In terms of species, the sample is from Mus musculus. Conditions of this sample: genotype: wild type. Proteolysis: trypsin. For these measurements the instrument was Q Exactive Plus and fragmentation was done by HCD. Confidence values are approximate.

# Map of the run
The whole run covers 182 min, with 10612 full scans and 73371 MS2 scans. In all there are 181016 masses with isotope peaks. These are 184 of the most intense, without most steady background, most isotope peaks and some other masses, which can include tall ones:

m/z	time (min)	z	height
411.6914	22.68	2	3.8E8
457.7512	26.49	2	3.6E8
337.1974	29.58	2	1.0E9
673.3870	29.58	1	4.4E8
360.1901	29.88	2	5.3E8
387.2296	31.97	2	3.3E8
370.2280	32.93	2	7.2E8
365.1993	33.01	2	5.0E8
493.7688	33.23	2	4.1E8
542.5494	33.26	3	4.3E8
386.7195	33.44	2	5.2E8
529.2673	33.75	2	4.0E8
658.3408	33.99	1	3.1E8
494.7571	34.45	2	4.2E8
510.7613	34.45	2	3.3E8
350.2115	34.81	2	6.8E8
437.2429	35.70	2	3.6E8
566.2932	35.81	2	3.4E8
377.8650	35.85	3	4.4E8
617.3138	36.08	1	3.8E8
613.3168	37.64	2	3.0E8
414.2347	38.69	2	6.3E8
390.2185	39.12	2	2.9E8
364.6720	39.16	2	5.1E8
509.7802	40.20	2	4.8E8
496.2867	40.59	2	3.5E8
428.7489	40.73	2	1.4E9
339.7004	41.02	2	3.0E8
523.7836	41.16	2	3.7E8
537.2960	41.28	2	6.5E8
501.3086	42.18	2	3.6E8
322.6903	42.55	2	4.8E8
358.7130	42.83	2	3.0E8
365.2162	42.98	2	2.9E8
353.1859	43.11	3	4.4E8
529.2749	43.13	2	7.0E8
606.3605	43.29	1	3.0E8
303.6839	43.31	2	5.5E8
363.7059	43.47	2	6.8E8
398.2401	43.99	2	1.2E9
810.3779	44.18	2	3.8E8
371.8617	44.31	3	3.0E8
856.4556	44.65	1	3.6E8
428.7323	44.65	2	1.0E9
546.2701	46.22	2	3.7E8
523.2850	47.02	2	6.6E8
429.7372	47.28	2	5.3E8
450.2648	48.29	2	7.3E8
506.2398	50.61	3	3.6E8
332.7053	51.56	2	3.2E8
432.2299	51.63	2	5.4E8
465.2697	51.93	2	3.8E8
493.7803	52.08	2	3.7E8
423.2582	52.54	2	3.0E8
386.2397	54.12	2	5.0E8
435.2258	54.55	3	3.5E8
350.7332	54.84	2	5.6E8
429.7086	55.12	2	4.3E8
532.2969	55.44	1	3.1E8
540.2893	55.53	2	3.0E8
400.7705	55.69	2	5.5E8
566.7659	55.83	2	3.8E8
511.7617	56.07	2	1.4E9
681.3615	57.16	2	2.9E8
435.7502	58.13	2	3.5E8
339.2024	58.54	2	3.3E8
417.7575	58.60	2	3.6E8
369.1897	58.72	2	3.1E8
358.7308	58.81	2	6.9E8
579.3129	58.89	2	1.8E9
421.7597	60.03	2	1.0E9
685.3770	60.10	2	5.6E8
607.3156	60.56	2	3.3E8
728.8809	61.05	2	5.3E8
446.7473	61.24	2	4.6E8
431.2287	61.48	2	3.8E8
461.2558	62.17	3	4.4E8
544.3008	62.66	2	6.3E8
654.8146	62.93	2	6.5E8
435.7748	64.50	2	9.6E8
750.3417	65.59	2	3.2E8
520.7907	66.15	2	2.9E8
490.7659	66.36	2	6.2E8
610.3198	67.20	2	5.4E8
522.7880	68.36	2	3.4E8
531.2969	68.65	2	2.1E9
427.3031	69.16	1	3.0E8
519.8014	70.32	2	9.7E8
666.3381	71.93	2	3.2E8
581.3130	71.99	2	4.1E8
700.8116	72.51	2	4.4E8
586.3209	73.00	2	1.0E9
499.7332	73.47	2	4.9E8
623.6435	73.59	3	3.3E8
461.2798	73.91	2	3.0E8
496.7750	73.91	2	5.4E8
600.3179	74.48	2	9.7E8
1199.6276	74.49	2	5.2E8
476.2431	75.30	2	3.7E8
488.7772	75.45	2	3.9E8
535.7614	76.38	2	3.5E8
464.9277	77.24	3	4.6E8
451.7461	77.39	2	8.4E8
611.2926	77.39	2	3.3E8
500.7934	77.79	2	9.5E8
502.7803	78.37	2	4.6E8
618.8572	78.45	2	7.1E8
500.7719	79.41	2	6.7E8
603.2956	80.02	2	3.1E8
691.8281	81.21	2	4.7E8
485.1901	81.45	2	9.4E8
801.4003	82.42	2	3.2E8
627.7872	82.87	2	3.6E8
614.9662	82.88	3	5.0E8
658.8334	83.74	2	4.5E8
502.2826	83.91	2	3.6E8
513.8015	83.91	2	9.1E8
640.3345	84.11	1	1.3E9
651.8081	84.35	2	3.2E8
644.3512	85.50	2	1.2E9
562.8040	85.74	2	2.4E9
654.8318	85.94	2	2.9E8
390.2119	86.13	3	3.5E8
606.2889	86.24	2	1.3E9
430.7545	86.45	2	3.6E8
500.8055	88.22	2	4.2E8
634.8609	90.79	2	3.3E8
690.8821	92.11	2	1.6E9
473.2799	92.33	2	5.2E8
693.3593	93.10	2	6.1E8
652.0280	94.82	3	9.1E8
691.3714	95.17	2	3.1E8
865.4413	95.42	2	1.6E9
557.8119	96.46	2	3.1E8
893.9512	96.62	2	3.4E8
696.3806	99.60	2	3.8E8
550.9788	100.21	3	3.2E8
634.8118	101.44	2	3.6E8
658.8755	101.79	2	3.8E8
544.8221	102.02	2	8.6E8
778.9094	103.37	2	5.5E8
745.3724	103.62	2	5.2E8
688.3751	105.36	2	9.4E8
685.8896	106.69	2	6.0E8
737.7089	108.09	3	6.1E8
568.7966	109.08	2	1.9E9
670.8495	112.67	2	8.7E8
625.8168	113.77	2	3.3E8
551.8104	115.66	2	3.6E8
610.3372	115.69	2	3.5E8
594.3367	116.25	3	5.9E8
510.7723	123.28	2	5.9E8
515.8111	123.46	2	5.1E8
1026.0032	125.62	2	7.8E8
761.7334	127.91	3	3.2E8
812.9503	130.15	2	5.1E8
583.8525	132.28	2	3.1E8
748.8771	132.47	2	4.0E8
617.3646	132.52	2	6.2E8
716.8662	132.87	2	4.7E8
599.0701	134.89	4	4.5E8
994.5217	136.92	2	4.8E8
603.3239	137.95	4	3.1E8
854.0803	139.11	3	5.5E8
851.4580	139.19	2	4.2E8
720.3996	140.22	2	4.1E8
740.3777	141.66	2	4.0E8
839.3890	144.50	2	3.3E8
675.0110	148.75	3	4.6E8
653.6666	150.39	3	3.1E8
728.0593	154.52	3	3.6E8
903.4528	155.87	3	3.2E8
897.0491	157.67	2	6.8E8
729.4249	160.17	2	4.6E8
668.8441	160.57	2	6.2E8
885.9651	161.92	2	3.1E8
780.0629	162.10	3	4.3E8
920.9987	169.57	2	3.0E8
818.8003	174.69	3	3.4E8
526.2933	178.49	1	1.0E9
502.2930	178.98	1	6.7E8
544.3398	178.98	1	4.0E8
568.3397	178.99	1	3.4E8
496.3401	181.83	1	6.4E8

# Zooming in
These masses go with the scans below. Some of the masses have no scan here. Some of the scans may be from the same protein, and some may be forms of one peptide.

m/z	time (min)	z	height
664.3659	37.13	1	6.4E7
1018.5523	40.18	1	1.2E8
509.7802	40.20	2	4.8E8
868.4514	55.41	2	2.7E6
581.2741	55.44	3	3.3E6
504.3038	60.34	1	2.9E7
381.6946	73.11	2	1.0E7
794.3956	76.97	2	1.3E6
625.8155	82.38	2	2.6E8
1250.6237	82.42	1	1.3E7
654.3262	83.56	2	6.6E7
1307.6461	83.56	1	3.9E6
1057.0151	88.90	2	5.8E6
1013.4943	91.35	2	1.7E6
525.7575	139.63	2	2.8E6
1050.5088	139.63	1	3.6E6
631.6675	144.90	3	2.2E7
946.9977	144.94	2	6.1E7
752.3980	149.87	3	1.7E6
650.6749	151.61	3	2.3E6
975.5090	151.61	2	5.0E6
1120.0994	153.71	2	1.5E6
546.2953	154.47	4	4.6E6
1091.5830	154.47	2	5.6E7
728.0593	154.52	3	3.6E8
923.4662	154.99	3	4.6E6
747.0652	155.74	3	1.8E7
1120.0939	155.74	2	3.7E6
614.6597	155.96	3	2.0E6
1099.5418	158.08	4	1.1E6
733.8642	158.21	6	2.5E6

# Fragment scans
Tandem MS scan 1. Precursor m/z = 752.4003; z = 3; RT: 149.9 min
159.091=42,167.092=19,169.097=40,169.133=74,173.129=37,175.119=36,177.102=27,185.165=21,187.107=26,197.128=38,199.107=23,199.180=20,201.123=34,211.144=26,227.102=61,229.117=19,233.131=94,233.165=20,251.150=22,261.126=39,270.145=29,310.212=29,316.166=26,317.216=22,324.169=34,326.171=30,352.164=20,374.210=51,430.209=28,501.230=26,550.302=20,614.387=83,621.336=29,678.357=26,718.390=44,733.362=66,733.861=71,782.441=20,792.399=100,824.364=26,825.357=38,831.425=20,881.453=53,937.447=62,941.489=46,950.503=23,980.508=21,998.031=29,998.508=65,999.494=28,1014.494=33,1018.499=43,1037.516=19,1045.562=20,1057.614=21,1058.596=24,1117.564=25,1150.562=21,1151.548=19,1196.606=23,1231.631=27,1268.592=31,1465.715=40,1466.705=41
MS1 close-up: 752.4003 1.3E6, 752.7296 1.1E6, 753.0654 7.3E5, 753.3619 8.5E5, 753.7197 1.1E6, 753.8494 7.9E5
Peptide: M(+15.99)LISSEDVLH(+57.02)SWAVPSLGLK (confidence 0.30); something else (confidence 0.70)
What each peak is: 233.131 [a2]; 614.387 [y6]; 998.508 [b18++]; 374.210 [b3]; 941.489 [y17++]; 159.091 [Imm-W]; 261.126 [b2]; 197.128 [b2-CH4SO]; 310.212 [b3-CH4SO]; 998.031 [y18++]; 317.216 [y3]; 1057.614 [y10]; 1045.562 [y19-H2O++]

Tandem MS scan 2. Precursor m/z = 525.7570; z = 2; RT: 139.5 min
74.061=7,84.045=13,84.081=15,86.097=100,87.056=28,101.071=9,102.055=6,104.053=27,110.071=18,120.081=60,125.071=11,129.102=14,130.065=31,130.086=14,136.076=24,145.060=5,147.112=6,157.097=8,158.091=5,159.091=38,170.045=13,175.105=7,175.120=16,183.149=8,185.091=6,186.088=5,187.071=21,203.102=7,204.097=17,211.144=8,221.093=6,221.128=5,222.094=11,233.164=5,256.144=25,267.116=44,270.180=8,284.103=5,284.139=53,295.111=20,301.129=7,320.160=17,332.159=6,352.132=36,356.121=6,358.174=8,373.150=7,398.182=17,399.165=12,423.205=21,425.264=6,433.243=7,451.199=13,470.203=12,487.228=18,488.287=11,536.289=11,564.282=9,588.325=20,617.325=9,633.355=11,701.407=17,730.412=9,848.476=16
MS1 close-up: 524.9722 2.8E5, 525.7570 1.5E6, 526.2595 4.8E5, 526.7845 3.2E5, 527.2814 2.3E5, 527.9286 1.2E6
Peptide: MYGVLPWNA (confidence 0.98)
What each peak is: 86.097 [Imm-L/I]; 267.116 [a2]; 159.091 [Imm-W]; 352.132 [b3]; 87.056 [Imm-N]; 104.053 [Imm-M]; 136.076 [Imm-Y]; 423.205 [a4]; 187.071 [y2-NH3]; 295.111 [b2]; 487.228 [y4]; 204.097 [y2]; 398.182 [internal PWN]; 320.160 [internal YGV]; 451.199 [b4]; 470.203 [y4-NH3]; 536.289 [a5]; 564.282 [b5]; 270.180 [internal GVL]; 433.243 [internal YGVL]; 373.150 [y3-NH3]; 186.088 [y2-H2O]

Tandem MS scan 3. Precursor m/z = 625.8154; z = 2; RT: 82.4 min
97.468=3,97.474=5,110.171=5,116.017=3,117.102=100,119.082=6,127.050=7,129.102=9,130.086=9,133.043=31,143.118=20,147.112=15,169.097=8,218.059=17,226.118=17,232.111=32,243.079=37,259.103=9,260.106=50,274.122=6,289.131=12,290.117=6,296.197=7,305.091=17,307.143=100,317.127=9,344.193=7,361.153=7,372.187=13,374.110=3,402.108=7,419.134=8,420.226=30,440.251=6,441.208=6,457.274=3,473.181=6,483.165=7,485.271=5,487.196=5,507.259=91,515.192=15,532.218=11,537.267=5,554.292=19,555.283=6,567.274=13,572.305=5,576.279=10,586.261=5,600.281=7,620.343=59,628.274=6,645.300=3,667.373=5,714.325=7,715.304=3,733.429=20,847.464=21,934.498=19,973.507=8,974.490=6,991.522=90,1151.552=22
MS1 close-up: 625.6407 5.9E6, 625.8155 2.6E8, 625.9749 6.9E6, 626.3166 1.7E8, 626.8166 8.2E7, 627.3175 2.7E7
Peptide: VC(+57.02)GSNLLSIC(+57.02)K (confidence 0.99)
What each peak is: 307.143 [y2]; 507.259 [y4]; 991.522 [y9]; 620.343 [y5]; 260.106 [b2]; 232.111 [a2]; 133.043 [Imm-C(cam)]; 420.226 [y3]; 1151.552 [y10]; 847.464 [y7]; 733.429 [y6]; 934.498 [y8]; 218.059 [internal C(+57.02)G]; 305.091 [internal C(+57.02)GS]; 147.112 [y1]; 372.187 [internal GSNL]; 567.274 [y10-H2O++]; 289.131 [a3]; 576.279 [y10++]; 130.086 [y1-NH3]; 317.127 [b3]; 129.102 [y1-H2O]; 259.103 [internal GSN]; 419.134 [internal C(+57.02)GSN]; 973.507 [y9-H2O]; 361.153 [internal SIC(+57.02)]; 290.117 [y2-NH3]; 974.490 [y9-NH3]; 274.122 [internal IC(+57.02)]

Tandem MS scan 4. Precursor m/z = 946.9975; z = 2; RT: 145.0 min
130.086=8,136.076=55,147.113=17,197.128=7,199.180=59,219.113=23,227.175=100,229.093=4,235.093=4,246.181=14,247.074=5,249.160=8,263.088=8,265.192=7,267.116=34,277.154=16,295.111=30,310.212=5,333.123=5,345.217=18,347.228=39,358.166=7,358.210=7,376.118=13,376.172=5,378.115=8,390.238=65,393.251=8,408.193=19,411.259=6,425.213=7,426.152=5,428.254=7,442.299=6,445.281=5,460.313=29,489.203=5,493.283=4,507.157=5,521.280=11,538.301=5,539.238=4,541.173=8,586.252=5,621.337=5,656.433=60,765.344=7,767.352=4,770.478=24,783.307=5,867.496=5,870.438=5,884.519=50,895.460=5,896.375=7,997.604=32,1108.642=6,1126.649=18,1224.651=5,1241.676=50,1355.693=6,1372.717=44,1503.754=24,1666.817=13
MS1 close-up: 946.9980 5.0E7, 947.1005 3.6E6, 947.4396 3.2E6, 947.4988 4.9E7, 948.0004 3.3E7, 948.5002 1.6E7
Peptide: ILYMMDEINNPVLTVK (confidence 0.99)
What each peak is: 227.175 [b2]; 390.238 [b3]; 656.433 [y6]; 199.180 [a2]; 136.076 [Imm-Y]; 1241.676 [y11]; 884.519 [y8]; 1372.717 [y12]; 347.228 [y3]; 267.116 [internal YM-CO]; 997.604 [y9]; 295.111 [internal YM]; 460.313 [y4]; 1503.754 [y13]; 770.478 [y7]; 408.193 [internal LYM]; 1126.649 [y10]; 147.113 [y1]; 277.154 [internal LY]; 246.181 [y2]; 376.118 [internal MDE]; 1666.817 [y14]; 521.280 [b4]; 378.115 [internal MMD]; 130.086 [y1-NH3]; 263.088 [internal MM]; 249.160 [internal LY-CO]; 197.128 [internal PV]; 425.213 [internal NNPV]; 411.259 [internal PVLT]; 442.299 [y4-H2O]; 1355.693 [y12-NH3]; 1108.642 [y10-H2O]; 867.496 [y8-NH3]; 426.152 [internal YMM]; 310.212 [internal PVL]; 247.074 [internal MD]; 621.337 [y11++]; 1224.651 [y11-NH3]; 489.203 [internal MDEI]; 507.157 [internal MMDE]; 235.093 [internal MM-CO]; 493.283 [a4]; 539.238 [internal LYMM]; 229.093 [internal NN]; 767.352 [b6]

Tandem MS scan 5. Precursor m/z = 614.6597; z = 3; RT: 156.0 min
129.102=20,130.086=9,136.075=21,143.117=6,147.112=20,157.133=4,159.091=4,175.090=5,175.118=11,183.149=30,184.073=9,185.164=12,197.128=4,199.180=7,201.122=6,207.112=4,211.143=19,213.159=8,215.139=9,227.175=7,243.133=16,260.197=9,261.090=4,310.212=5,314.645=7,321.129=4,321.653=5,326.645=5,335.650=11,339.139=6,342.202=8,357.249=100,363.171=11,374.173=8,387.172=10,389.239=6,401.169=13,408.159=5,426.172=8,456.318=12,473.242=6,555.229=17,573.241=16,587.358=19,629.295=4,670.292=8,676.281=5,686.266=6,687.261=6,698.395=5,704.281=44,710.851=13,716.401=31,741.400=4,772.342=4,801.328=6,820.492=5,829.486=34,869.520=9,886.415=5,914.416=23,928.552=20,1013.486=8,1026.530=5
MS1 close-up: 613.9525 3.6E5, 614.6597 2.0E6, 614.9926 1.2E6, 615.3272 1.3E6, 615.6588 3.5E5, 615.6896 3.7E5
Peptide: SNHSFMPIVLEMVPLK (confidence 0.99)
What each peak is: 357.249 [y3]; 704.281 [b6]; 829.486 [y7]; 716.401 [y6]; 183.149 [internal PI-CO]; 914.416 [b8]; 129.102 [y1-H2O]; 147.112 [y1]; 928.552 [y8]; 587.358 [y5]; 211.143 [internal PI]; 555.229 [b5-H2O]; 573.241 [b5]; 243.133 [internal LE]; 401.169 [b7++]; 456.318 [y4]; 185.164 [internal IV-CO]; 260.197 [y2]; 130.086 [y1-NH3]; 184.073 [b2-H2O]; 215.139 [internal LE-CO]; 426.172 [b4]; 374.173 [internal LEM]; 342.202 [internal VLE]; 213.159 [internal IV]; 1013.486 [b9]; 687.261 [b6-NH3]; 339.139 [b3]; 473.242 [internal VLEM]; 801.328 [b7]; 686.266 [b6-H2O]; 676.281 [a6]; 698.395 [y6-H2O]; 310.212 [internal PIV]; 408.159 [b4-H2O]; 197.128 [internal VP]; 321.129 [b3-H2O]; 261.090 [internal EM]

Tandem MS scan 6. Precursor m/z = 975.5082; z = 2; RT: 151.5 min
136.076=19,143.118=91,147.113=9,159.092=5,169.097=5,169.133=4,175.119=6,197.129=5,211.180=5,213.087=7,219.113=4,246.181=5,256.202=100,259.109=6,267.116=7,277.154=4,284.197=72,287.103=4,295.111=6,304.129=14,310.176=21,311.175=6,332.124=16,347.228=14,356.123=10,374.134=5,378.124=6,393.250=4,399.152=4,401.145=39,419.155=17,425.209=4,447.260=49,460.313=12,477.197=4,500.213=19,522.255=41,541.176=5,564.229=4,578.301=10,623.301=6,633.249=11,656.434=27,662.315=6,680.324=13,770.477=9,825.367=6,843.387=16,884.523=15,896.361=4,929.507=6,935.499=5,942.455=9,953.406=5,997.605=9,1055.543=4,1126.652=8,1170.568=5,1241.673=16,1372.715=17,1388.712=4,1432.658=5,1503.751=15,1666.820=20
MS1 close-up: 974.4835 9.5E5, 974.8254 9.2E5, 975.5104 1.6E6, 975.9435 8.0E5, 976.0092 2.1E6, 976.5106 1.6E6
Compared with scan 4, this peptide measures about 57.02 Da heavier. Recurring here: that scan's y7, y8, y9, y10, y11, y12, y13 and y14. Shifted by that mass: scan 4's b2 to 284.197, b3 to 447.260, b4 to 578.301.
Peptide: (+57.02)-ILYMMDEINNPVLTVK (confidence 0.70); something else (confidence 0.30)
What each peak is: 256.202 [a2]; 143.118 [a1]; 284.197 [b2]; 447.260 [b3]; 656.434 [y6]; 1666.820 [y14]; 136.076 [Imm-Y]; 1372.715 [y12]; 1241.673 [y11]; 884.523 [y8]; 1503.751 [y13]; 347.228 [y3]; 460.313 [y4]; 578.301 [b4]; 147.113 [y1]; 997.605 [y9]; 770.477 [y7]; 1126.652 [y10]; 267.116 [internal YM-CO]; 295.111 [internal YM]; 197.129 [internal PV]; 953.406 [b7]; 246.181 [y2]; 541.176 [internal YMMD]; 169.133 [internal PV-CO]; 277.154 [internal LY]

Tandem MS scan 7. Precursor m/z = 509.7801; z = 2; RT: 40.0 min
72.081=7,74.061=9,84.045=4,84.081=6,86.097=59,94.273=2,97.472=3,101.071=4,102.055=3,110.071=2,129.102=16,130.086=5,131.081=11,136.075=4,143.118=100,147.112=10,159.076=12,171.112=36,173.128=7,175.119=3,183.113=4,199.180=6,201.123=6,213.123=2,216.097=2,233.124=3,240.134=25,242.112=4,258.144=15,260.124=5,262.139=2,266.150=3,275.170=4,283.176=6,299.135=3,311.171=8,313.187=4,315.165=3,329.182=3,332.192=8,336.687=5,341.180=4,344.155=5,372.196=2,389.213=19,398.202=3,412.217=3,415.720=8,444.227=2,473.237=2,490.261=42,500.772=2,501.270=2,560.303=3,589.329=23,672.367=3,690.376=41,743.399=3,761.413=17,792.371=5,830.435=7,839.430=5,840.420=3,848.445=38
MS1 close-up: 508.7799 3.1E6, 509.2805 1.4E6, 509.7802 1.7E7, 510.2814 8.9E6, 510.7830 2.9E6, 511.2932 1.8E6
Peptide: GLSATVTGGQK (confidence 0.99)
What each peak is: 143.118 [a2]; 86.097 [Imm-L/I]; 490.261 [y5]; 690.376 [y7]; 848.445 [y9]; 171.112 [b2]; 240.134 [b3-H2O]; 589.329 [y6]; 389.213 [y4]; 761.413 [y8]; 129.102 [y1-H2O]; 258.144 [b3]; 159.076 [internal SA]; 131.081 [internal SA-CO]; 147.112 [y1]; 74.061 [Imm-T]; 415.720 [y9-H2O++]; 332.192 [y3]; 311.171 [b4-H2O]; 830.435 [y9-H2O]; 173.128 [internal LS-CO]; 72.081 [Imm-V]; 84.081 [Imm-K-NH3]; 201.123 [internal LS]; 344.155 [internal TGGQ]; 336.687 [y7-H2O++]; 260.124 [internal SAT]; 130.086 [y1-NH3]; 242.112 [internal SAT-H2O]; 84.045 [Imm-Q-NH3]; 183.113 [internal LS-H2O]; 275.170 [y2]; 101.071 [Imm-Q]; 672.367 [y7-H2O]; 315.165 [y3-NH3]; 743.399 [y8-H2O]; 412.217 [b5-H2O]; 329.182 [b4]; 501.270 [prec-NH3++]; 216.097 [internal TGG]; 500.772 [prec-H2O++]; 473.237 [y5-NH3]

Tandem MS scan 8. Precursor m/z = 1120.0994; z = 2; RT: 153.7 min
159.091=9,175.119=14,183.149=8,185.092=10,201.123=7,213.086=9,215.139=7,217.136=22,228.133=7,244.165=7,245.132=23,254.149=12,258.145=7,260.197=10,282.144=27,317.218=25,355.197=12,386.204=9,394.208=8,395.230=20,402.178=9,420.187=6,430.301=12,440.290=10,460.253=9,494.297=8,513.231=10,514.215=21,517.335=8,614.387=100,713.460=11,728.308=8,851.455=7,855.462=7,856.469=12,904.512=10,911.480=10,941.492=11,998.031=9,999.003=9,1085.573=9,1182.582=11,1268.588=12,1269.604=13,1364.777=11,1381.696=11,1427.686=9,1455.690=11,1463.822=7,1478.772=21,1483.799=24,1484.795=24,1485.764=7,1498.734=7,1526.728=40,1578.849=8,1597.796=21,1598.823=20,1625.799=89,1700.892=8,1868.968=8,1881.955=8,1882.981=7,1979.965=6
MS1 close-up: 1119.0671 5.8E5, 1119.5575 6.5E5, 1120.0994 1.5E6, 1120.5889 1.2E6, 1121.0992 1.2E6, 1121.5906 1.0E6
Peptide: MLISSEDVLH(+57.02)SWAVPSLGLK (confidence 0.75); something else (confidence 0.25)
What each peak is: 614.387 [y6]; 1625.799 [b14]; 1526.728 [b13]; 317.218 [y3]; 245.132 [b2]; 217.136 [a2]; 1597.796 [a14]; 1269.604 [b11]; 430.301 [y4]; 355.197 [internal AVPS]; 713.460 [y7]; 1182.582 [b10]; 1364.777 [y12]; 1455.690 [b12]; 941.492 [y17++]; 260.197 [y2]; 185.092 [internal PS]; 998.031 [y18++]; 159.091 [Imm-W]; 517.335 [y5]; 1578.849 [y14]; 1881.955 [y17]; 201.123 [internal IS]; 1463.822 [y13]; 258.145 [internal SLG]; 1498.734 [a13]

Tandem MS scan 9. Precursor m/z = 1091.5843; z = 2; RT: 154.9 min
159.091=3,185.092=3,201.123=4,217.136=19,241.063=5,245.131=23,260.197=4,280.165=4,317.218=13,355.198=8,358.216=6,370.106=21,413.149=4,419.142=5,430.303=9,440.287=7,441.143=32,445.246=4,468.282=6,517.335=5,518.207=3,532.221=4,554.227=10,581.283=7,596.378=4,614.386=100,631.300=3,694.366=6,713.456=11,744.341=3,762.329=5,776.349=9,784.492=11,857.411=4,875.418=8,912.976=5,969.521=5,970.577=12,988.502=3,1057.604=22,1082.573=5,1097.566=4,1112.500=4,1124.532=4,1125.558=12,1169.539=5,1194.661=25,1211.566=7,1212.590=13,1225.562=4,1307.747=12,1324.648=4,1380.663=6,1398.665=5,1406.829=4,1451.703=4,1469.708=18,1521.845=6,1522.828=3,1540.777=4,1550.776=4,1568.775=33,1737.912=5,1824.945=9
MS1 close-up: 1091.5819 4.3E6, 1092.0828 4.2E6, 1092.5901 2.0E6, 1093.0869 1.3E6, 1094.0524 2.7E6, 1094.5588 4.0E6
Peptide: MLISSEDVLHSWAVPSLGLK (confidence 0.99)
What each peak is: 614.386 [y6]; 1568.775 [b14]; 1194.661 [y11]; 245.131 [b2]; 1057.604 [y10]; 217.136 [a2]; 1469.708 [b13]; 317.218 [y3]; 1212.590 [b11]; 1307.747 [y12]; 1125.558 [b10]; 970.577 [y9]; 784.492 [y8]; 713.456 [y7]; 1824.945 [y17]; 430.303 [y4]; 776.349 [b7]; 355.198 [internal AVPS]; 875.418 [b8]; 468.282 [internal PSLGL]; 1380.663 [b12-H2O]; 358.216 [b3]; 1521.845 [y14]; 1398.665 [b12]; 969.521 [y18++]; 517.335 [y5]; 1737.912 [y16]; 912.976 [y17++]; 419.142 [internal SSED]; 1082.573 [prec-H2O++]; 857.411 [b8-H2O]; 260.197 [y2]; 1550.776 [b14-H2O]; 445.246 [b4]; 596.378 [y6-H2O]; 1097.566 [a10]; 1451.703 [b13-H2O]; 201.123 [internal IS]; 1540.777 [a14]; 988.502 [b9]; 185.092 [internal PS]; 159.091 [Imm-W]

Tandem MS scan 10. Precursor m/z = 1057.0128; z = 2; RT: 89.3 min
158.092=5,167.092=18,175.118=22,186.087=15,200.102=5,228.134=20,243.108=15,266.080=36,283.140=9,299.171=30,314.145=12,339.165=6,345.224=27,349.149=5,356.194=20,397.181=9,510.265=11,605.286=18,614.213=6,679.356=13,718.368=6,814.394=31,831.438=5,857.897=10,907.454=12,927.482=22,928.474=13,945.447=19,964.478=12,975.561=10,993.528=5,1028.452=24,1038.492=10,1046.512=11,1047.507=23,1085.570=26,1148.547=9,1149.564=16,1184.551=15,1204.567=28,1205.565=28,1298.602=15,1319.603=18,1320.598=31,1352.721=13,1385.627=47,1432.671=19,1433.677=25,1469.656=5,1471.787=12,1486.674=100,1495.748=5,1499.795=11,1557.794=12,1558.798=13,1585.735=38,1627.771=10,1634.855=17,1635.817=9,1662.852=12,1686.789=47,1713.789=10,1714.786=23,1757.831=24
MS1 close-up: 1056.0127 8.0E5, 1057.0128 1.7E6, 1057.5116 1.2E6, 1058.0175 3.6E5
Peptide: LNQATVTSNRPGLFYGQC(+57.02)S (confidence 0.99)
What each peak is: 1486.674 [y13]; 1686.789 [y15]; 1385.627 [y12]; 1585.735 [y14]; 266.080 [y2]; 1085.570 [b10]; 1757.831 [y16]; 1028.452 [y9]; 356.194 [b3]; 228.134 [b2]; 1634.855 [a15]; 1298.602 [y11]; 1184.551 [y10]; 186.087 [internal GQ]; 243.108 [internal NQ]; 1352.721 [b13]; 1662.852 [b15]; 314.145 [internal NQA]; 1499.795 [b14]; 510.265 [b5-H2O]; 339.165 [b3-NH3]; 349.149 [internal YGQ]; 1469.656 [y13-NH3]; 158.092 [internal GQ-CO]; 200.102 [internal QA]

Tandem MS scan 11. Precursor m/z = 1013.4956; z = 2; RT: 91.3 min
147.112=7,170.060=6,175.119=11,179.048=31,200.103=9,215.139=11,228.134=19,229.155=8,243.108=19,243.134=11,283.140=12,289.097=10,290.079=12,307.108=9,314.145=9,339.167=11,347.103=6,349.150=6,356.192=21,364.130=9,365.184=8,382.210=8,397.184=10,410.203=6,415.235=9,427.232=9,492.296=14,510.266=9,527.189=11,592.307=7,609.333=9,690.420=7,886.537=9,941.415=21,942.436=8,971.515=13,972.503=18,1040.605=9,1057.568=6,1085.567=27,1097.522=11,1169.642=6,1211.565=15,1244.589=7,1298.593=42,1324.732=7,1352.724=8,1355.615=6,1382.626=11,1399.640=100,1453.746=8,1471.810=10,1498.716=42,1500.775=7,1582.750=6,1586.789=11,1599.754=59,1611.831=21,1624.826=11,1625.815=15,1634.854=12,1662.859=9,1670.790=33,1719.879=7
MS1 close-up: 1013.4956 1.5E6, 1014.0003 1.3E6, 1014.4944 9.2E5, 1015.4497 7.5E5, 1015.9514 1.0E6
Against scan 10, the neutral mass is about 87.03 Da lighter. Shared peaks include that scan's b2, b3, b10, b13 and b15. Moved by the same mass: that scan's y2 to 179.048 (y1 here), y9 to 941.415 (y8 here), y10 to 1097.522 (y9 here), y11 to 1211.565 (y10 here), y12 to 1298.593 (y11 here).
Peptide: LNQATVTSNRPGLFYGQC(+57.02) (confidence 0.99)
What each peak is: 1399.640 [y12]; 1599.754 [y14]; 1298.593 [y11]; 1498.716 [y13]; 1670.790 [y15]; 179.048 [y1]; 1085.567 [b10]; 941.415 [y8]; 356.192 [b3]; 243.108 [internal NQ]; 228.134 [b2]; 1211.565 [y10]; 1634.854 [a15]; 290.079 [y2-NH3]; 1097.522 [y9]; 339.167 [b3-NH3]; 527.189 [y4]; 289.097 [y2-H2O]; 1662.859 [b15]; 510.266 [b5-H2O]; 307.108 [y2]; 415.235 [internal PGLF]; 427.232 [b4]; 314.145 [internal NQA]; 609.333 [b6-H2O]; 364.130 [y3]; 200.103 [internal QA]; 1352.724 [b13]; 1324.732 [a13]; 1719.879 [b16]; 1057.568 [a10]; 347.103 [y3-NH3]; 410.203 [b4-NH3]; 349.150 [internal YGQ]

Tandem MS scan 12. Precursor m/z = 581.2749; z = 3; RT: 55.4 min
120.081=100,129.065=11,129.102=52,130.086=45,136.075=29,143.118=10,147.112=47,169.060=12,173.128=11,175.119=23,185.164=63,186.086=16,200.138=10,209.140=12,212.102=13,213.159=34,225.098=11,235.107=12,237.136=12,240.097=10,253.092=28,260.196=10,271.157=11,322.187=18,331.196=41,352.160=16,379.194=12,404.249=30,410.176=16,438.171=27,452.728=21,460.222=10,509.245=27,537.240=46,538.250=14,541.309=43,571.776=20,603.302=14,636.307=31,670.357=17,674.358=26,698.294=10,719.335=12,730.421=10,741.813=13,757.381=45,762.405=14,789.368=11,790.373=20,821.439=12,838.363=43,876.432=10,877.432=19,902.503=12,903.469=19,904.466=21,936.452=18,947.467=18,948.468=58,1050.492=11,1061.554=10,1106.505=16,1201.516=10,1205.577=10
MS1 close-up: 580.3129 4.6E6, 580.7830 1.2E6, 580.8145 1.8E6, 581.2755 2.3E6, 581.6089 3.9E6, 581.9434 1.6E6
Peptide: GQDHVVSDFSEHGSLK (confidence 0.99)
What each peak is: 120.081 [Imm-F]; 129.102 [y1-H2O]; 147.112 [y1]; 537.240 [b5]; 130.086 [y1-NH3]; 757.381 [y7]; 541.309 [y5]; 838.363 [b8]; 636.307 [b6]; 404.249 [y4]; 253.092 [internal DH]; 509.245 [a5]; 438.171 [b4]; 452.728 [y8++]; 186.086 [b2]; 1106.505 [y10]; 352.160 [internal DHV]; 410.176 [a4]; 741.813 [b14++]; 169.060 [b2-NH3]; 209.140 [internal HV-CO]; 379.194 [y7++]; 235.107 [internal FS]; 237.136 [internal HV]; 225.098 [internal DH-CO]; 271.157 [y5++]; 1205.577 [y11]; 698.294 [b13++]; 1201.516 [b11]; 260.196 [y2]

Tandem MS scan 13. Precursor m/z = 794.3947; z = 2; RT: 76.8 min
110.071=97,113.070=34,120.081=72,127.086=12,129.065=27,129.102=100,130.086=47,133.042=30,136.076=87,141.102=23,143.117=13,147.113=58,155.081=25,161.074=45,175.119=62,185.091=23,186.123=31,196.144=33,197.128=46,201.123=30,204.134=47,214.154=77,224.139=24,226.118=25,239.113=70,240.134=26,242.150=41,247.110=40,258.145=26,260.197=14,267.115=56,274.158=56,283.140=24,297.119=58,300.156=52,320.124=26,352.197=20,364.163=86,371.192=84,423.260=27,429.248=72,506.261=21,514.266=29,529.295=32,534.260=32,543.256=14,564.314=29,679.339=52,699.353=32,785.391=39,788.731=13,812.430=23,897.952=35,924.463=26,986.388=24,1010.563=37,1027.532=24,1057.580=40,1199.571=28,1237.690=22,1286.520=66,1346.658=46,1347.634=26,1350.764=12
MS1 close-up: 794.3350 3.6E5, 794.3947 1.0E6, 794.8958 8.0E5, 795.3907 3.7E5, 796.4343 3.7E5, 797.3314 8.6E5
Peptide: QIFGDYK(+57.02)TTIC(+57.02)GK (confidence 0.70); something else (confidence 0.30)
What each peak is: 129.102 [y1-H2O]; 136.076 [Imm-Y]; 364.163 [y3]; 214.154 [a2]; 120.081 [Imm-F]; 147.113 [y1]; 679.339 [y6]; 204.134 [y2]; 130.086 [y1-NH3]; 242.150 [b2]; 785.391 [prec-H2O++]; 186.123 [y2-H2O]; 133.042 [Imm-C(cam)]; 514.266 [y8++]; 1199.571 [y10]; 320.124 [internal FGD]; 224.139 [b2-H2O]; 1027.532 [y8]; 543.256 [b5-H2O]

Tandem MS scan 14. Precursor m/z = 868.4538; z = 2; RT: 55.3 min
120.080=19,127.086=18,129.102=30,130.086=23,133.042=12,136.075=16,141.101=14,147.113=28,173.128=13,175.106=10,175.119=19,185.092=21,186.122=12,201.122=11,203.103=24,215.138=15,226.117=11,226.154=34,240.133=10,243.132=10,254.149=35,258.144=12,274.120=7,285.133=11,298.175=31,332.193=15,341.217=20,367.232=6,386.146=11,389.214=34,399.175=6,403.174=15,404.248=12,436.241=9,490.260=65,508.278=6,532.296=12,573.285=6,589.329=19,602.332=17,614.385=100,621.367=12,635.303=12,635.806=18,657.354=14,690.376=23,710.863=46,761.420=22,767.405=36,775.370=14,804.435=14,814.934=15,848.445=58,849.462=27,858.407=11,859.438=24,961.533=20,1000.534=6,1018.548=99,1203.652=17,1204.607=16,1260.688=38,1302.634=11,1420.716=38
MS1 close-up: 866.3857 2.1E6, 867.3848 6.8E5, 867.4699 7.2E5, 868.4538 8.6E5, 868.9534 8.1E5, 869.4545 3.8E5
Relative to scan 7, the neutral mass is about 717.35 Da heavier. Recurring here: scan 7's y1, y3, y4, y5, y6, y7, y8 and y9.
Peptide: TTIC(+57.02)GK(+57.02)GLSATVTGGQK (confidence 0.90)
What each peak is: 1018.548 [y11]; 490.260 [y5]; 848.445 [y9]; 710.863 [y14++]; 1260.688 [y13]; 1420.716 [y14]; 767.405 [y15++]; 389.214 [y4]; 298.175 [b3-H2O]; 129.102 [y1-H2O]; 147.113 [y1]; 203.103 [b2]; 859.438 [prec-H2O++]; 690.376 [y7]; 130.086 [y1-NH3]; 761.420 [y8]; 185.092 [b2-H2O]; 961.533 [y10]; 589.329 [y6]; 602.332 [y12++]; 215.138 [internal TI]; 403.174 [internal C(+57.02)GK(+57.02)]; 332.193 [y3]; 775.370 [b7]; 173.128 [internal LS-CO]; 133.042 [Imm-C(cam)]; 258.144 [y2-NH3]; 201.122 [internal LS]; 175.106 [a2]; 274.120 [internal IC(+57.02)]; 1000.534 [y11-H2O]

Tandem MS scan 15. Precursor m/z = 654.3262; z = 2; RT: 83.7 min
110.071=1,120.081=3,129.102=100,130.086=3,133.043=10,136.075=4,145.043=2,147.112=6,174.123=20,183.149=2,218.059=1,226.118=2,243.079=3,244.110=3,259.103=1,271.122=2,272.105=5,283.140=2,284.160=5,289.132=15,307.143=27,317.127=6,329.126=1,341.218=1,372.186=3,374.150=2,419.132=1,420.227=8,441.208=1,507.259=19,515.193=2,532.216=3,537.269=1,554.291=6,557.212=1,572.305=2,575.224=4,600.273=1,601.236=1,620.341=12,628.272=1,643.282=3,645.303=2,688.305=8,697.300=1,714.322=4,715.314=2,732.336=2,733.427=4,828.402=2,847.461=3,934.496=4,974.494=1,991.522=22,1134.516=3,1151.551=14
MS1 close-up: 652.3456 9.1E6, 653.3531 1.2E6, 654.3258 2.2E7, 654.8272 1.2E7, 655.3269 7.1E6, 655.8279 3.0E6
Against scan 3, the neutral mass is about 57.02 Da heavier. Shared peaks include scan 3's y3, y4, y5, y6, y7, y8, y9 and y10. Moved by the same mass: that scan's b2 to 317.127, b3 to 374.150.
Peptide: (+57.02)-VC(+57.02)GSNLLSIC(+57.02)K (confidence 0.90)
What each peak is: 129.102 [a1]; 307.143 [y2]; 991.522 [y9]; 507.259 [y4]; 289.132 [a2]; 1151.551 [y10]; 620.341 [y5]; 133.043 [Imm-C(cam)]; 688.305 [b6]; 420.227 [y3]; 317.127 [b2]; 147.112 [y1]; 575.224 [b5]; 733.427 [y6]; 934.496 [y8]; 372.186 [internal GSNL]; 847.461 [y7]; 1134.516 [y10-NH3]; 130.086 [y1-NH3]; 374.150 [b3]; 974.494 [y9-NH3]; 259.103 [internal GSN]; 341.218 [internal NLL]; 419.132 [internal C(+57.02)GSN]; 218.059 [internal C(+57.02)G]; 557.212 [b5-H2O]

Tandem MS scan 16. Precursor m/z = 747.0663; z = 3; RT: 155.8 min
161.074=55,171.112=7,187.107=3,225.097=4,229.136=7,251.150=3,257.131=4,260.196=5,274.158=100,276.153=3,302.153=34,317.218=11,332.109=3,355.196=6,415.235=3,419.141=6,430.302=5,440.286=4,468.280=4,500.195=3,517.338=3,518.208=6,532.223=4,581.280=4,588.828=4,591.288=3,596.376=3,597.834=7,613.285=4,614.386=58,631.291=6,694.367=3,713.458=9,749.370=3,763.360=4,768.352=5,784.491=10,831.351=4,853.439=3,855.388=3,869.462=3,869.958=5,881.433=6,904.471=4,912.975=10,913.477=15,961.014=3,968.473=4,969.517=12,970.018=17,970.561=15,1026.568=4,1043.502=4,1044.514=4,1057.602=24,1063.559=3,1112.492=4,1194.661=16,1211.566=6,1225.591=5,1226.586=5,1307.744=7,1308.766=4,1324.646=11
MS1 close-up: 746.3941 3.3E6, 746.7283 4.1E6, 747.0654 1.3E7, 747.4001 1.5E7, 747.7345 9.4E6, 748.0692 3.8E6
Against scan 9, the neutral mass is about 57.02 Da heavier. Shared peaks include scan 9's y7, y8, y9, y10, y11, y12, y17++ and y18++. Moved by the same mass: scan 9's b2 to 302.153, b3 to 415.235.
Peptide: (+57.02)-MLISSEDVLHSWAVPSLGLK (confidence 0.65); M(+57.02)LISSEDVLHSWAVPSLGLK (confidence 0.05); something else (confidence 0.30)
What each peak is under the best match: 274.158 [a2]; 614.386 [y6]; 161.074 [a1]; 302.153 [b2]; 1057.602 [y10]; 970.018 [y18++ M+1]; 1194.661 [y11]; 970.561 [y9]; 913.477 [y17++ M+1]; 969.517 [y18++]; 317.218 [y3]; 784.491 [y8]; 912.975 [y17++]; 713.458 [y7]; 1307.744 [y12]; 597.834 [y11++]; 171.112 [internal AV]; 355.196 [internal AVPS]; 419.141 [internal SSED]; 430.302 [y4]; 869.958 [y16++ M+1]; 260.196 [y2]; 468.280 [internal PSLGL]; 588.828 [y11-H2O++]; 904.471 [y17-NH3++]; 225.097 [internal HS]; 332.109 [internal SED]; 517.338 [y5]; 961.014 [y18-NH3++]; 415.235 [b3]; 596.376 [y6-H2O]; 869.462 [y16++]; 251.150 [internal LH]

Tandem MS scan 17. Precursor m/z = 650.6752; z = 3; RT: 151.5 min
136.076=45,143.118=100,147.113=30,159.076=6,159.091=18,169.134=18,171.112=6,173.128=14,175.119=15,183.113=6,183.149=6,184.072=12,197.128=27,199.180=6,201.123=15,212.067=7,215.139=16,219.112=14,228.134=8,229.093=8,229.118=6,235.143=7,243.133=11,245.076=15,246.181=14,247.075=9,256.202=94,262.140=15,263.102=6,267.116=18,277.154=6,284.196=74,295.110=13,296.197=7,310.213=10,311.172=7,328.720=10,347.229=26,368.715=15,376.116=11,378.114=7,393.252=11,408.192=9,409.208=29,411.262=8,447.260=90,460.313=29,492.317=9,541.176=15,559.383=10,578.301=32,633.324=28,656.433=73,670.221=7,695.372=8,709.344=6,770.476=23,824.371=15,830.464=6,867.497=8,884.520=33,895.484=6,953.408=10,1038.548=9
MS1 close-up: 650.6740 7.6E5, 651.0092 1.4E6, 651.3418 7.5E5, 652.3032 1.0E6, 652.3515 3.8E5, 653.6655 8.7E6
Against scan 4, the neutral mass is about 57.02 Da heavier. Shared peaks include scan 4's y1, y2, y3, y4, y6, y7 and y8. Shifted by that mass: scan 4's b2 to 284.196, b3 to 447.260, b4 to 578.301, b6 to 824.371.
Peptide: (+57.02)-ILYMMDEINNPVLTVK (confidence 0.90)
What each peak is: 143.118 [a1]; 256.202 [a2]; 447.260 [b3]; 284.196 [b2]; 656.433 [y6]; 136.076 [Imm-Y]; 884.520 [y8]; 578.301 [b4]; 147.113 [y1]; 460.313 [y4]; 197.128 [internal PV]; 347.229 [y3]; 770.476 [y7]; 169.134 [internal PV-CO]; 267.116 [internal YM-CO]; 215.139 [internal LT]; 824.371 [b6]; 541.176 [internal YMMD]; 245.076 [internal DE]; 201.123 [internal TV]; 246.181 [y2]; 173.128 [internal TV-CO]; 295.110 [internal YM]; 243.133 [internal EI]; 376.116 [internal MDE]; 310.213 [internal PVL]; 559.383 [y5]; 953.408 [b7]; 328.720 [y6++]; 408.192 [internal LYM]; 247.075 [internal MD]; 867.497 [y8-NH3]; 228.134 [internal IN]; 229.093 [internal NN]; 411.262 [internal PVLT]; 378.114 [internal MMD]; 311.172 [internal NPV]; 277.154 [internal LY]; 183.113 [internal TV-H2O]; 709.344 [b5]; 171.112 [b1]

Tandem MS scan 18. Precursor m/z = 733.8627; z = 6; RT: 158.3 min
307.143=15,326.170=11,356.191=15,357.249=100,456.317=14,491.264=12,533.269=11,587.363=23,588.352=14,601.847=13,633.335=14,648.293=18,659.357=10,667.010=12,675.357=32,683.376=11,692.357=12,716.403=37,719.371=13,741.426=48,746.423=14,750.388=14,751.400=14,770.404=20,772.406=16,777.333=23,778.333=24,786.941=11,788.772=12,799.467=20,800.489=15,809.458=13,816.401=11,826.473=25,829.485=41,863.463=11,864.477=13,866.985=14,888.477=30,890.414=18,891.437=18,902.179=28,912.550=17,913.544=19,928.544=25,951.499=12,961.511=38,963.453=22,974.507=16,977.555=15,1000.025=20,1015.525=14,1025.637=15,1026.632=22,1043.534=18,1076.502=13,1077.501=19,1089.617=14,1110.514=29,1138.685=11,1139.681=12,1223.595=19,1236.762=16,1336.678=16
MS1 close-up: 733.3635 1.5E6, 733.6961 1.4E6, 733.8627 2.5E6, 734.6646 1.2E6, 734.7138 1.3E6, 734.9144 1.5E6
Peptide: LNQATVTSNRPGLFYGQC(+57.02)SEIC(+57.02)GSNHSFMPIVLEMVPLK at M+3 (confidence 0.25); LNQATVTSN(+0.98)RPGLFYGQC(+57.02)SEIC(+57.02)GSNHSFMPIVLEMVPLK at M+2 (confidence 0.20); LNQATVTSNRPGLFYGQC(+57.02)SEIC(+57.02)GSN(+0.98)HSFMPIVLEMVPLK at M+2 (confidence 0.10); something else (confidence 0.45)
What each peak is under the best match: 357.249 [y3]; 829.485 [y7]; 716.403 [y6]; 928.544 [y8]; 587.363 [y5]; 356.191 [b3]; 750.388 [b14++]; 456.317 [y4]; 1139.681 [y10 M+1]; 1138.685 [y10]; 683.376 [internal PIVLEM]

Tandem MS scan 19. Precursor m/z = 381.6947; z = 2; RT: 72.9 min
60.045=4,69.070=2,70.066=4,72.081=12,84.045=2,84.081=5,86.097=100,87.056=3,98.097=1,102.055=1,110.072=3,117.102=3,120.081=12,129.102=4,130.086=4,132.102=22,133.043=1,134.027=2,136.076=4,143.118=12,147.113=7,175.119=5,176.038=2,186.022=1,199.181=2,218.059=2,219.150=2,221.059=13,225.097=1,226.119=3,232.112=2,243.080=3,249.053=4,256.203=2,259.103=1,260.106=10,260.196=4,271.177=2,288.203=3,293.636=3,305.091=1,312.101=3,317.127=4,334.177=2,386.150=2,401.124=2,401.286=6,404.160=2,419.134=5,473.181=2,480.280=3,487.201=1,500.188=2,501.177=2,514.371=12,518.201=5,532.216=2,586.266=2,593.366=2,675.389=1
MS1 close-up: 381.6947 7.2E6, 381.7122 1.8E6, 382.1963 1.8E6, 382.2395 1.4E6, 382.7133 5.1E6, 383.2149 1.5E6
Against scan 3, this peptide measures about 488.24 Da lighter. Recurring here: scan 3's b2 and b3. Moved by the same mass: that scan's y5 to 132.102 (y1 here).
Peptide: VC(+57.02)GSNLL (confidence 0.95)
What each peak is: 86.097 [Imm-L/I]; 132.102 [y1]; 72.081 [Imm-V]; 260.106 [b2]; 419.134 [internal C(+57.02)GSN]; 518.201 [b5]; 317.127 [b3]; 60.045 [Imm-S]; 87.056 [Imm-N]; 500.188 [b5-H2O]; 404.160 [b4]; 232.112 [a2]; 218.059 [internal C(+57.02)G]; 501.177 [b5-NH3]; 386.150 [b4-H2O]; 305.091 [internal C(+57.02)GS]; 133.043 [Imm-C(cam)]; 259.103 [internal GSN]

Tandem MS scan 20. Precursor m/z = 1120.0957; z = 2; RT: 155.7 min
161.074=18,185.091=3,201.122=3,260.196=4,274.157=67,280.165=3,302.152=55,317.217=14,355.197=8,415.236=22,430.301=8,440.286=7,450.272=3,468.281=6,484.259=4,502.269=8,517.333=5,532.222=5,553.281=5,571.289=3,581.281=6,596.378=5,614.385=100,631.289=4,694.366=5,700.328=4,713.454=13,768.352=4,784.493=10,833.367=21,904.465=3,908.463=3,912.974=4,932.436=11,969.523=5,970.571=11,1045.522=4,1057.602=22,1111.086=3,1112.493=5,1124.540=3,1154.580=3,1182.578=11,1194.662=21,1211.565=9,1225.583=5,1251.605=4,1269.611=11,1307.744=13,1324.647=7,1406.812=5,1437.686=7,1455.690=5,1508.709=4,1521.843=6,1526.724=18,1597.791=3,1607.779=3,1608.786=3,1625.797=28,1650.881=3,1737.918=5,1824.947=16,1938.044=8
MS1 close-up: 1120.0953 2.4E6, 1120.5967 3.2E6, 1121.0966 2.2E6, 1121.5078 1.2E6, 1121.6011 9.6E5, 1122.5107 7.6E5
Compared with scan 9, the neutral mass is about 57.02 Da heavier. Recurring here: that scan's y10, y11, y12, y14, y16, y17, y17++ and y18++. Moved by the same mass: scan 9's b2 to 302.152, b3 to 415.236, b4 to 502.269, b7 to 833.367, b8 to 932.436.
Peptide: (+57.02)-MLISSEDVLHSWAVPSLGLK (confidence 0.50); M(+57.02)LISSEDVLHSWAVPSLGLK (confidence 0.10); something else (confidence 0.40)
What each peak is under the best match: 614.385 [y6]; 274.157 [a2]; 302.152 [b2]; 1625.797 [b14]; 1057.602 [y10]; 415.236 [b3]; 1194.662 [y11]; 833.367 [b7]; 161.074 [a1]; 1526.724 [b13]; 1824.947 [y17]; 317.217 [y3]; 713.454 [y7]; 1307.744 [y12]; 932.436 [b8]; 970.571 [y9]; 1182.578 [b10]; 1269.611 [b11]; 784.493 [y8]; 430.301 [y4]; 355.197 [internal AVPS]; 1938.044 [y18]; 502.269 [b4]; 1437.686 [b12-H2O]; 468.281 [internal PSLGL]; 1521.843 [y14]; 1737.918 [y16]; 517.333 [y5]; 1455.690 [b12]; 596.378 [y6-H2O]; 969.523 [y18++]; 1406.812 [y13]; 700.328 [b6-H2O]; 1045.522 [b9]; 1251.605 [b11-H2O]; 260.196 [y2]; 1508.709 [b13-H2O]; 484.259 [b4-H2O]; 912.974 [y17++]; 571.289 [b5-H2O]; 1111.086 [prec-H2O++]; 1650.881 [y15]; 904.465 [y17-NH3++]; 1608.786 [b14-H2O M+1]; 1154.580 [a10]; 201.122 [internal IS]; 1597.791 [a14]; 1607.779 [b14-H2O]; 185.091 [internal PS]

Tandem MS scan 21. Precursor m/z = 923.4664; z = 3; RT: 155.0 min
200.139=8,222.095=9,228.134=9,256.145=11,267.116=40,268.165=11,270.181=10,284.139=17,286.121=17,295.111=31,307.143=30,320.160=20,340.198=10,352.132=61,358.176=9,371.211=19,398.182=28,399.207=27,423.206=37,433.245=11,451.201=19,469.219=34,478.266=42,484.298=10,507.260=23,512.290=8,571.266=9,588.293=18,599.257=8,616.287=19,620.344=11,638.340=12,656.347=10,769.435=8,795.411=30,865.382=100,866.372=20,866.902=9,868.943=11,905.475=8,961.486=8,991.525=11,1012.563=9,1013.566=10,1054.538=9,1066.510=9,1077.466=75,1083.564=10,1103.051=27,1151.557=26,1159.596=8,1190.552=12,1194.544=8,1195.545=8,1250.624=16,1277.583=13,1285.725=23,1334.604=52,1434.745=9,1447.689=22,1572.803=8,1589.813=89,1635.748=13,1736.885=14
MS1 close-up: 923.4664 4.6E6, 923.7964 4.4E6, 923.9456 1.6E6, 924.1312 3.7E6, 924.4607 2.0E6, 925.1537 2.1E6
Relative to scan 15, this peptide measures about 1460.74 Da heavier. Shared peaks include that scan's y2, y4, y5, y9 and y10.
Peptide: MYGVLPWNAFPGK(+57.02)VC(+57.02)GSNLLSIC(+57.02)K (confidence 0.70); something else (confidence 0.30)
What each peak is: 1589.813 [y14]; 352.132 [b3]; 267.116 [a2]; 423.206 [a4]; 469.219 [internal PWNA]; 295.111 [b2]; 307.143 [y2]; 795.411 [y14++]; 398.182 [internal PWN]; 1103.051 [y19++]; 1151.557 [y10]; 507.260 [y4]; 320.160 [internal YGV]; 451.201 [b4]; 616.287 [internal PWNAF]; 1250.624 [y11]; 1736.885 [y15]; 868.943 [y15++]; 433.245 [internal YGVL]; 620.344 [y5]; 991.525 [y9]; 340.198 [internal PGK(+57.02)]; 270.181 [internal GVL]; 1066.510 [b19-NH3++]; 961.486 [y17++]; 1159.596 [y20++]

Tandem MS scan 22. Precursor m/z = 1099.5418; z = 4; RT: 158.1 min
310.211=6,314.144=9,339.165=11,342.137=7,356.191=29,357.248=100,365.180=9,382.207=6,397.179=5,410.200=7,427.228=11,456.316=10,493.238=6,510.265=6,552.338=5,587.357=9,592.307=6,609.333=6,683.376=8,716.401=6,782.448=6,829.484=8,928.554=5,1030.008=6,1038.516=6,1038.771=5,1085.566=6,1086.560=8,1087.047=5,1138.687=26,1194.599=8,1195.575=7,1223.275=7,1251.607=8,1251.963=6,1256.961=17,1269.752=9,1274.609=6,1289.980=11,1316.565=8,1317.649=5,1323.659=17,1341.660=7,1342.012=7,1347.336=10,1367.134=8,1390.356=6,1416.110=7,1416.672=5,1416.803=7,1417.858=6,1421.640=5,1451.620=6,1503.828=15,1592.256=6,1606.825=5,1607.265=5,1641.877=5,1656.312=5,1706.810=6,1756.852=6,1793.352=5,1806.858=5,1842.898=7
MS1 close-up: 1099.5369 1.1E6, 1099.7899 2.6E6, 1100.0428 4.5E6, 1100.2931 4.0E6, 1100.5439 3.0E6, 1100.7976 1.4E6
Relative to scan 11, the neutral mass is about 2369.16 Da heavier. The peaks in common include that scan's b3, b4 and b10.
Peptide: LNQATVTSNRPGLFYGQC(+57.02)SEIC(+57.02)GSNHSFMPIVLEMVPLK (confidence 0.99)
What each peak is: 357.248 [y3]; 356.191 [b3]; 1138.687 [y10]; 1323.659 [y35+++]; 1256.961 [y33+++]; 1503.828 [y13]; 427.228 [b4]; 339.165 [b3-NH3]; 1289.980 [y34+++]; 1347.336 [y36+++]; 456.316 [y4]; 314.144 [internal NQA]; 1269.752 [y11]; 587.357 [y5]; 829.484 [y7]; 683.376 [internal PIVLEM]; 1194.599 [y21++]; 1086.560 [y19++]; 1367.134 [y24++]; 1416.803 [y12]; 1223.275 [y32+++]; 410.200 [b4-NH3]; 510.265 [b5-H2O]; 1085.566 [b10]; 609.333 [b6-H2O]; 716.401 [y6]; 310.211 [internal PIV]; 1274.609 [y22++]; 1030.008 [y18++]; 928.554 [y8]; 552.338 [internal PIVLE]; 1607.265 [y28++]

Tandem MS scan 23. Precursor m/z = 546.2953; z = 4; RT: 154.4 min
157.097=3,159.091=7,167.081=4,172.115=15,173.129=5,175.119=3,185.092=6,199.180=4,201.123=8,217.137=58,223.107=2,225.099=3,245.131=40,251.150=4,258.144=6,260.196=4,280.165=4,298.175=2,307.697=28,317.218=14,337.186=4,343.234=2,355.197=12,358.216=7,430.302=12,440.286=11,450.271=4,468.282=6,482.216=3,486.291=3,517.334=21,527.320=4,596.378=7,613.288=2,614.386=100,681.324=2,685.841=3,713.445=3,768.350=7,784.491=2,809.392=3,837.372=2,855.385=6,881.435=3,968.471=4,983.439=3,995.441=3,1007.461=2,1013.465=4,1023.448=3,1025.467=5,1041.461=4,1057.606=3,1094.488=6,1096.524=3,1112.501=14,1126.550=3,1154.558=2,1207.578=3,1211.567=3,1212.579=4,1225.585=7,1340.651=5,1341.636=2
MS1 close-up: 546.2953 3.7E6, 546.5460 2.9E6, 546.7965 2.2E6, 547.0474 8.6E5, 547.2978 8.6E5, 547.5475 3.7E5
The same neutral mass as scan 9, in a different charge state and at about the same time. Recurring here: scan 9's b3, y2, y3, y4, y5, y6, y8 and y10.
Peptide: MLISSEDVLHSWAVPSLGLK (confidence 0.99)
What each peak is: 614.386 [y6]; 217.137 [a2]; 245.131 [b2]; 307.697 [y6++]; 517.334 [y5]; 317.218 [y3]; 430.302 [y4]; 355.197 [internal AVPS]; 201.123 [internal IS]; 358.216 [b3]; 159.091 [Imm-W]; 596.378 [y6-H2O]; 185.092 [internal PS]; 258.144 [internal SLG]; 468.282 [internal PSLGL]; 173.129 [internal IS-CO]; 280.165 [internal PSL-H2O]; 251.150 [internal LH]; 167.081 [internal PS-H2O]; 260.196 [y2]; 482.216 [internal HSWA]; 157.097 [internal PS-CO]; 225.099 [internal HS]; 1057.606 [y10]; 298.175 [internal PSL]; 784.491 [y8]

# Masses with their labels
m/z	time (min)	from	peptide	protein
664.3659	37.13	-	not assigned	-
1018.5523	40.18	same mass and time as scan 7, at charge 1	GLSATVTGGQK	Plp1
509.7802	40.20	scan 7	GLSATVTGGQK	Plp1
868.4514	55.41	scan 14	TTIC(+57.02)GK(+57.02)GLSATVTGGQK	Plp1
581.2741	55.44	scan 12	GQDHVVSDFSEHGSLK	Aldh18a1
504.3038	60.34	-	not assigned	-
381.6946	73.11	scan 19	VC(+57.02)GSNLL	Plp1
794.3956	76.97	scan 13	QIFGDYK(+57.02)TTIC(+57.02)GK (uncertain)	Plp1, if the peptide is right
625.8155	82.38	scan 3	VC(+57.02)GSNLLSIC(+57.02)K	Plp1
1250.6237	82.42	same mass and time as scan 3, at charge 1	VC(+57.02)GSNLLSIC(+57.02)K	Plp1
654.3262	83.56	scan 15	(+57.02)-VC(+57.02)GSNLLSIC(+57.02)K	Plp1
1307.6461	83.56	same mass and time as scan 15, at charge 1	(+57.02)-VC(+57.02)GSNLLSIC(+57.02)K	Plp1
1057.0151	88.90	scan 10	LNQATVTSNRPGLFYGQC(+57.02)S	Mtco2
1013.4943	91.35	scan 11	LNQATVTSNRPGLFYGQC(+57.02)	Mtco2
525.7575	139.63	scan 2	MYGVLPWNA	Plp1
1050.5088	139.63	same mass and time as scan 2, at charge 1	MYGVLPWNA	Plp1
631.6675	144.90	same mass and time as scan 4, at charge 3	ILYMMDEINNPVLTVK	Mtco2
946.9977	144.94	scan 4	ILYMMDEINNPVLTVK	Mtco2
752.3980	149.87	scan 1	M(+15.99)LISSEDVLH(+57.02)SWAVPSLGLK (only a guess)	Mtco2, if the peptide is right
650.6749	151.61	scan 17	(+57.02)-ILYMMDEINNPVLTVK	Mtco2
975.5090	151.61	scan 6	(+57.02)-ILYMMDEINNPVLTVK (uncertain)	Mtco2, if the peptide is right
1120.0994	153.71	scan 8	MLISSEDVLH(+57.02)SWAVPSLGLK (uncertain)	Mtco2, if the peptide is right
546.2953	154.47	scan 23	MLISSEDVLHSWAVPSLGLK	Mtco2
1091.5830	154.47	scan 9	MLISSEDVLHSWAVPSLGLK	Mtco2
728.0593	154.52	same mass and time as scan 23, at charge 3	MLISSEDVLHSWAVPSLGLK	Mtco2
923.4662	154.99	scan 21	MYGVLPWNAFPGK(+57.02)VC(+57.02)GSNLLSIC(+57.02)K (uncertain)	Plp1, if the peptide is right
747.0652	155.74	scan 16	(+57.02)-MLISSEDVLHSWAVPSLGLK (uncertain)	Mtco2, if the peptide is right
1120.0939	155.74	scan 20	(+57.02)-MLISSEDVLHSWAVPSLGLK (uncertain)	Mtco2, if the peptide is right
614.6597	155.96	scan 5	SNHSFMPIVLEMVPLK	Mtco2
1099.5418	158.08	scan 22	LNQATVTSNRPGLFYGQC(+57.02)SEIC(+57.02)GSNHSFMPIVLEMVPLK	Mtco2
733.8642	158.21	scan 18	LNQATVTSNRPGLFYGQC(+57.02)SEIC(+57.02)GSNHSFMPIVLEMVPLK at M+3 (only a guess)	Mtco2, if the peptide is right

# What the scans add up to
- Scans 2, 3, 7, 14, 15 and 19: 5 peptides of Myelin proteolipid protein (Plp1, P60202). These scans cover residues 106-122, 206-214 and 219-229 of its 277 residues. Scans 13 and 21 may belong here too.
- Scans 4, 5, 9, 10, 11, 17, 22 and 23: 6 peptides of Cytochrome c oxidase subunit 2 (Mtco2, P00405). These scans cover residues 83-98, 152-171 and 179-217 of its 227 residues. Scans 1, 6, 8, 16, 18 and 20 may belong here too.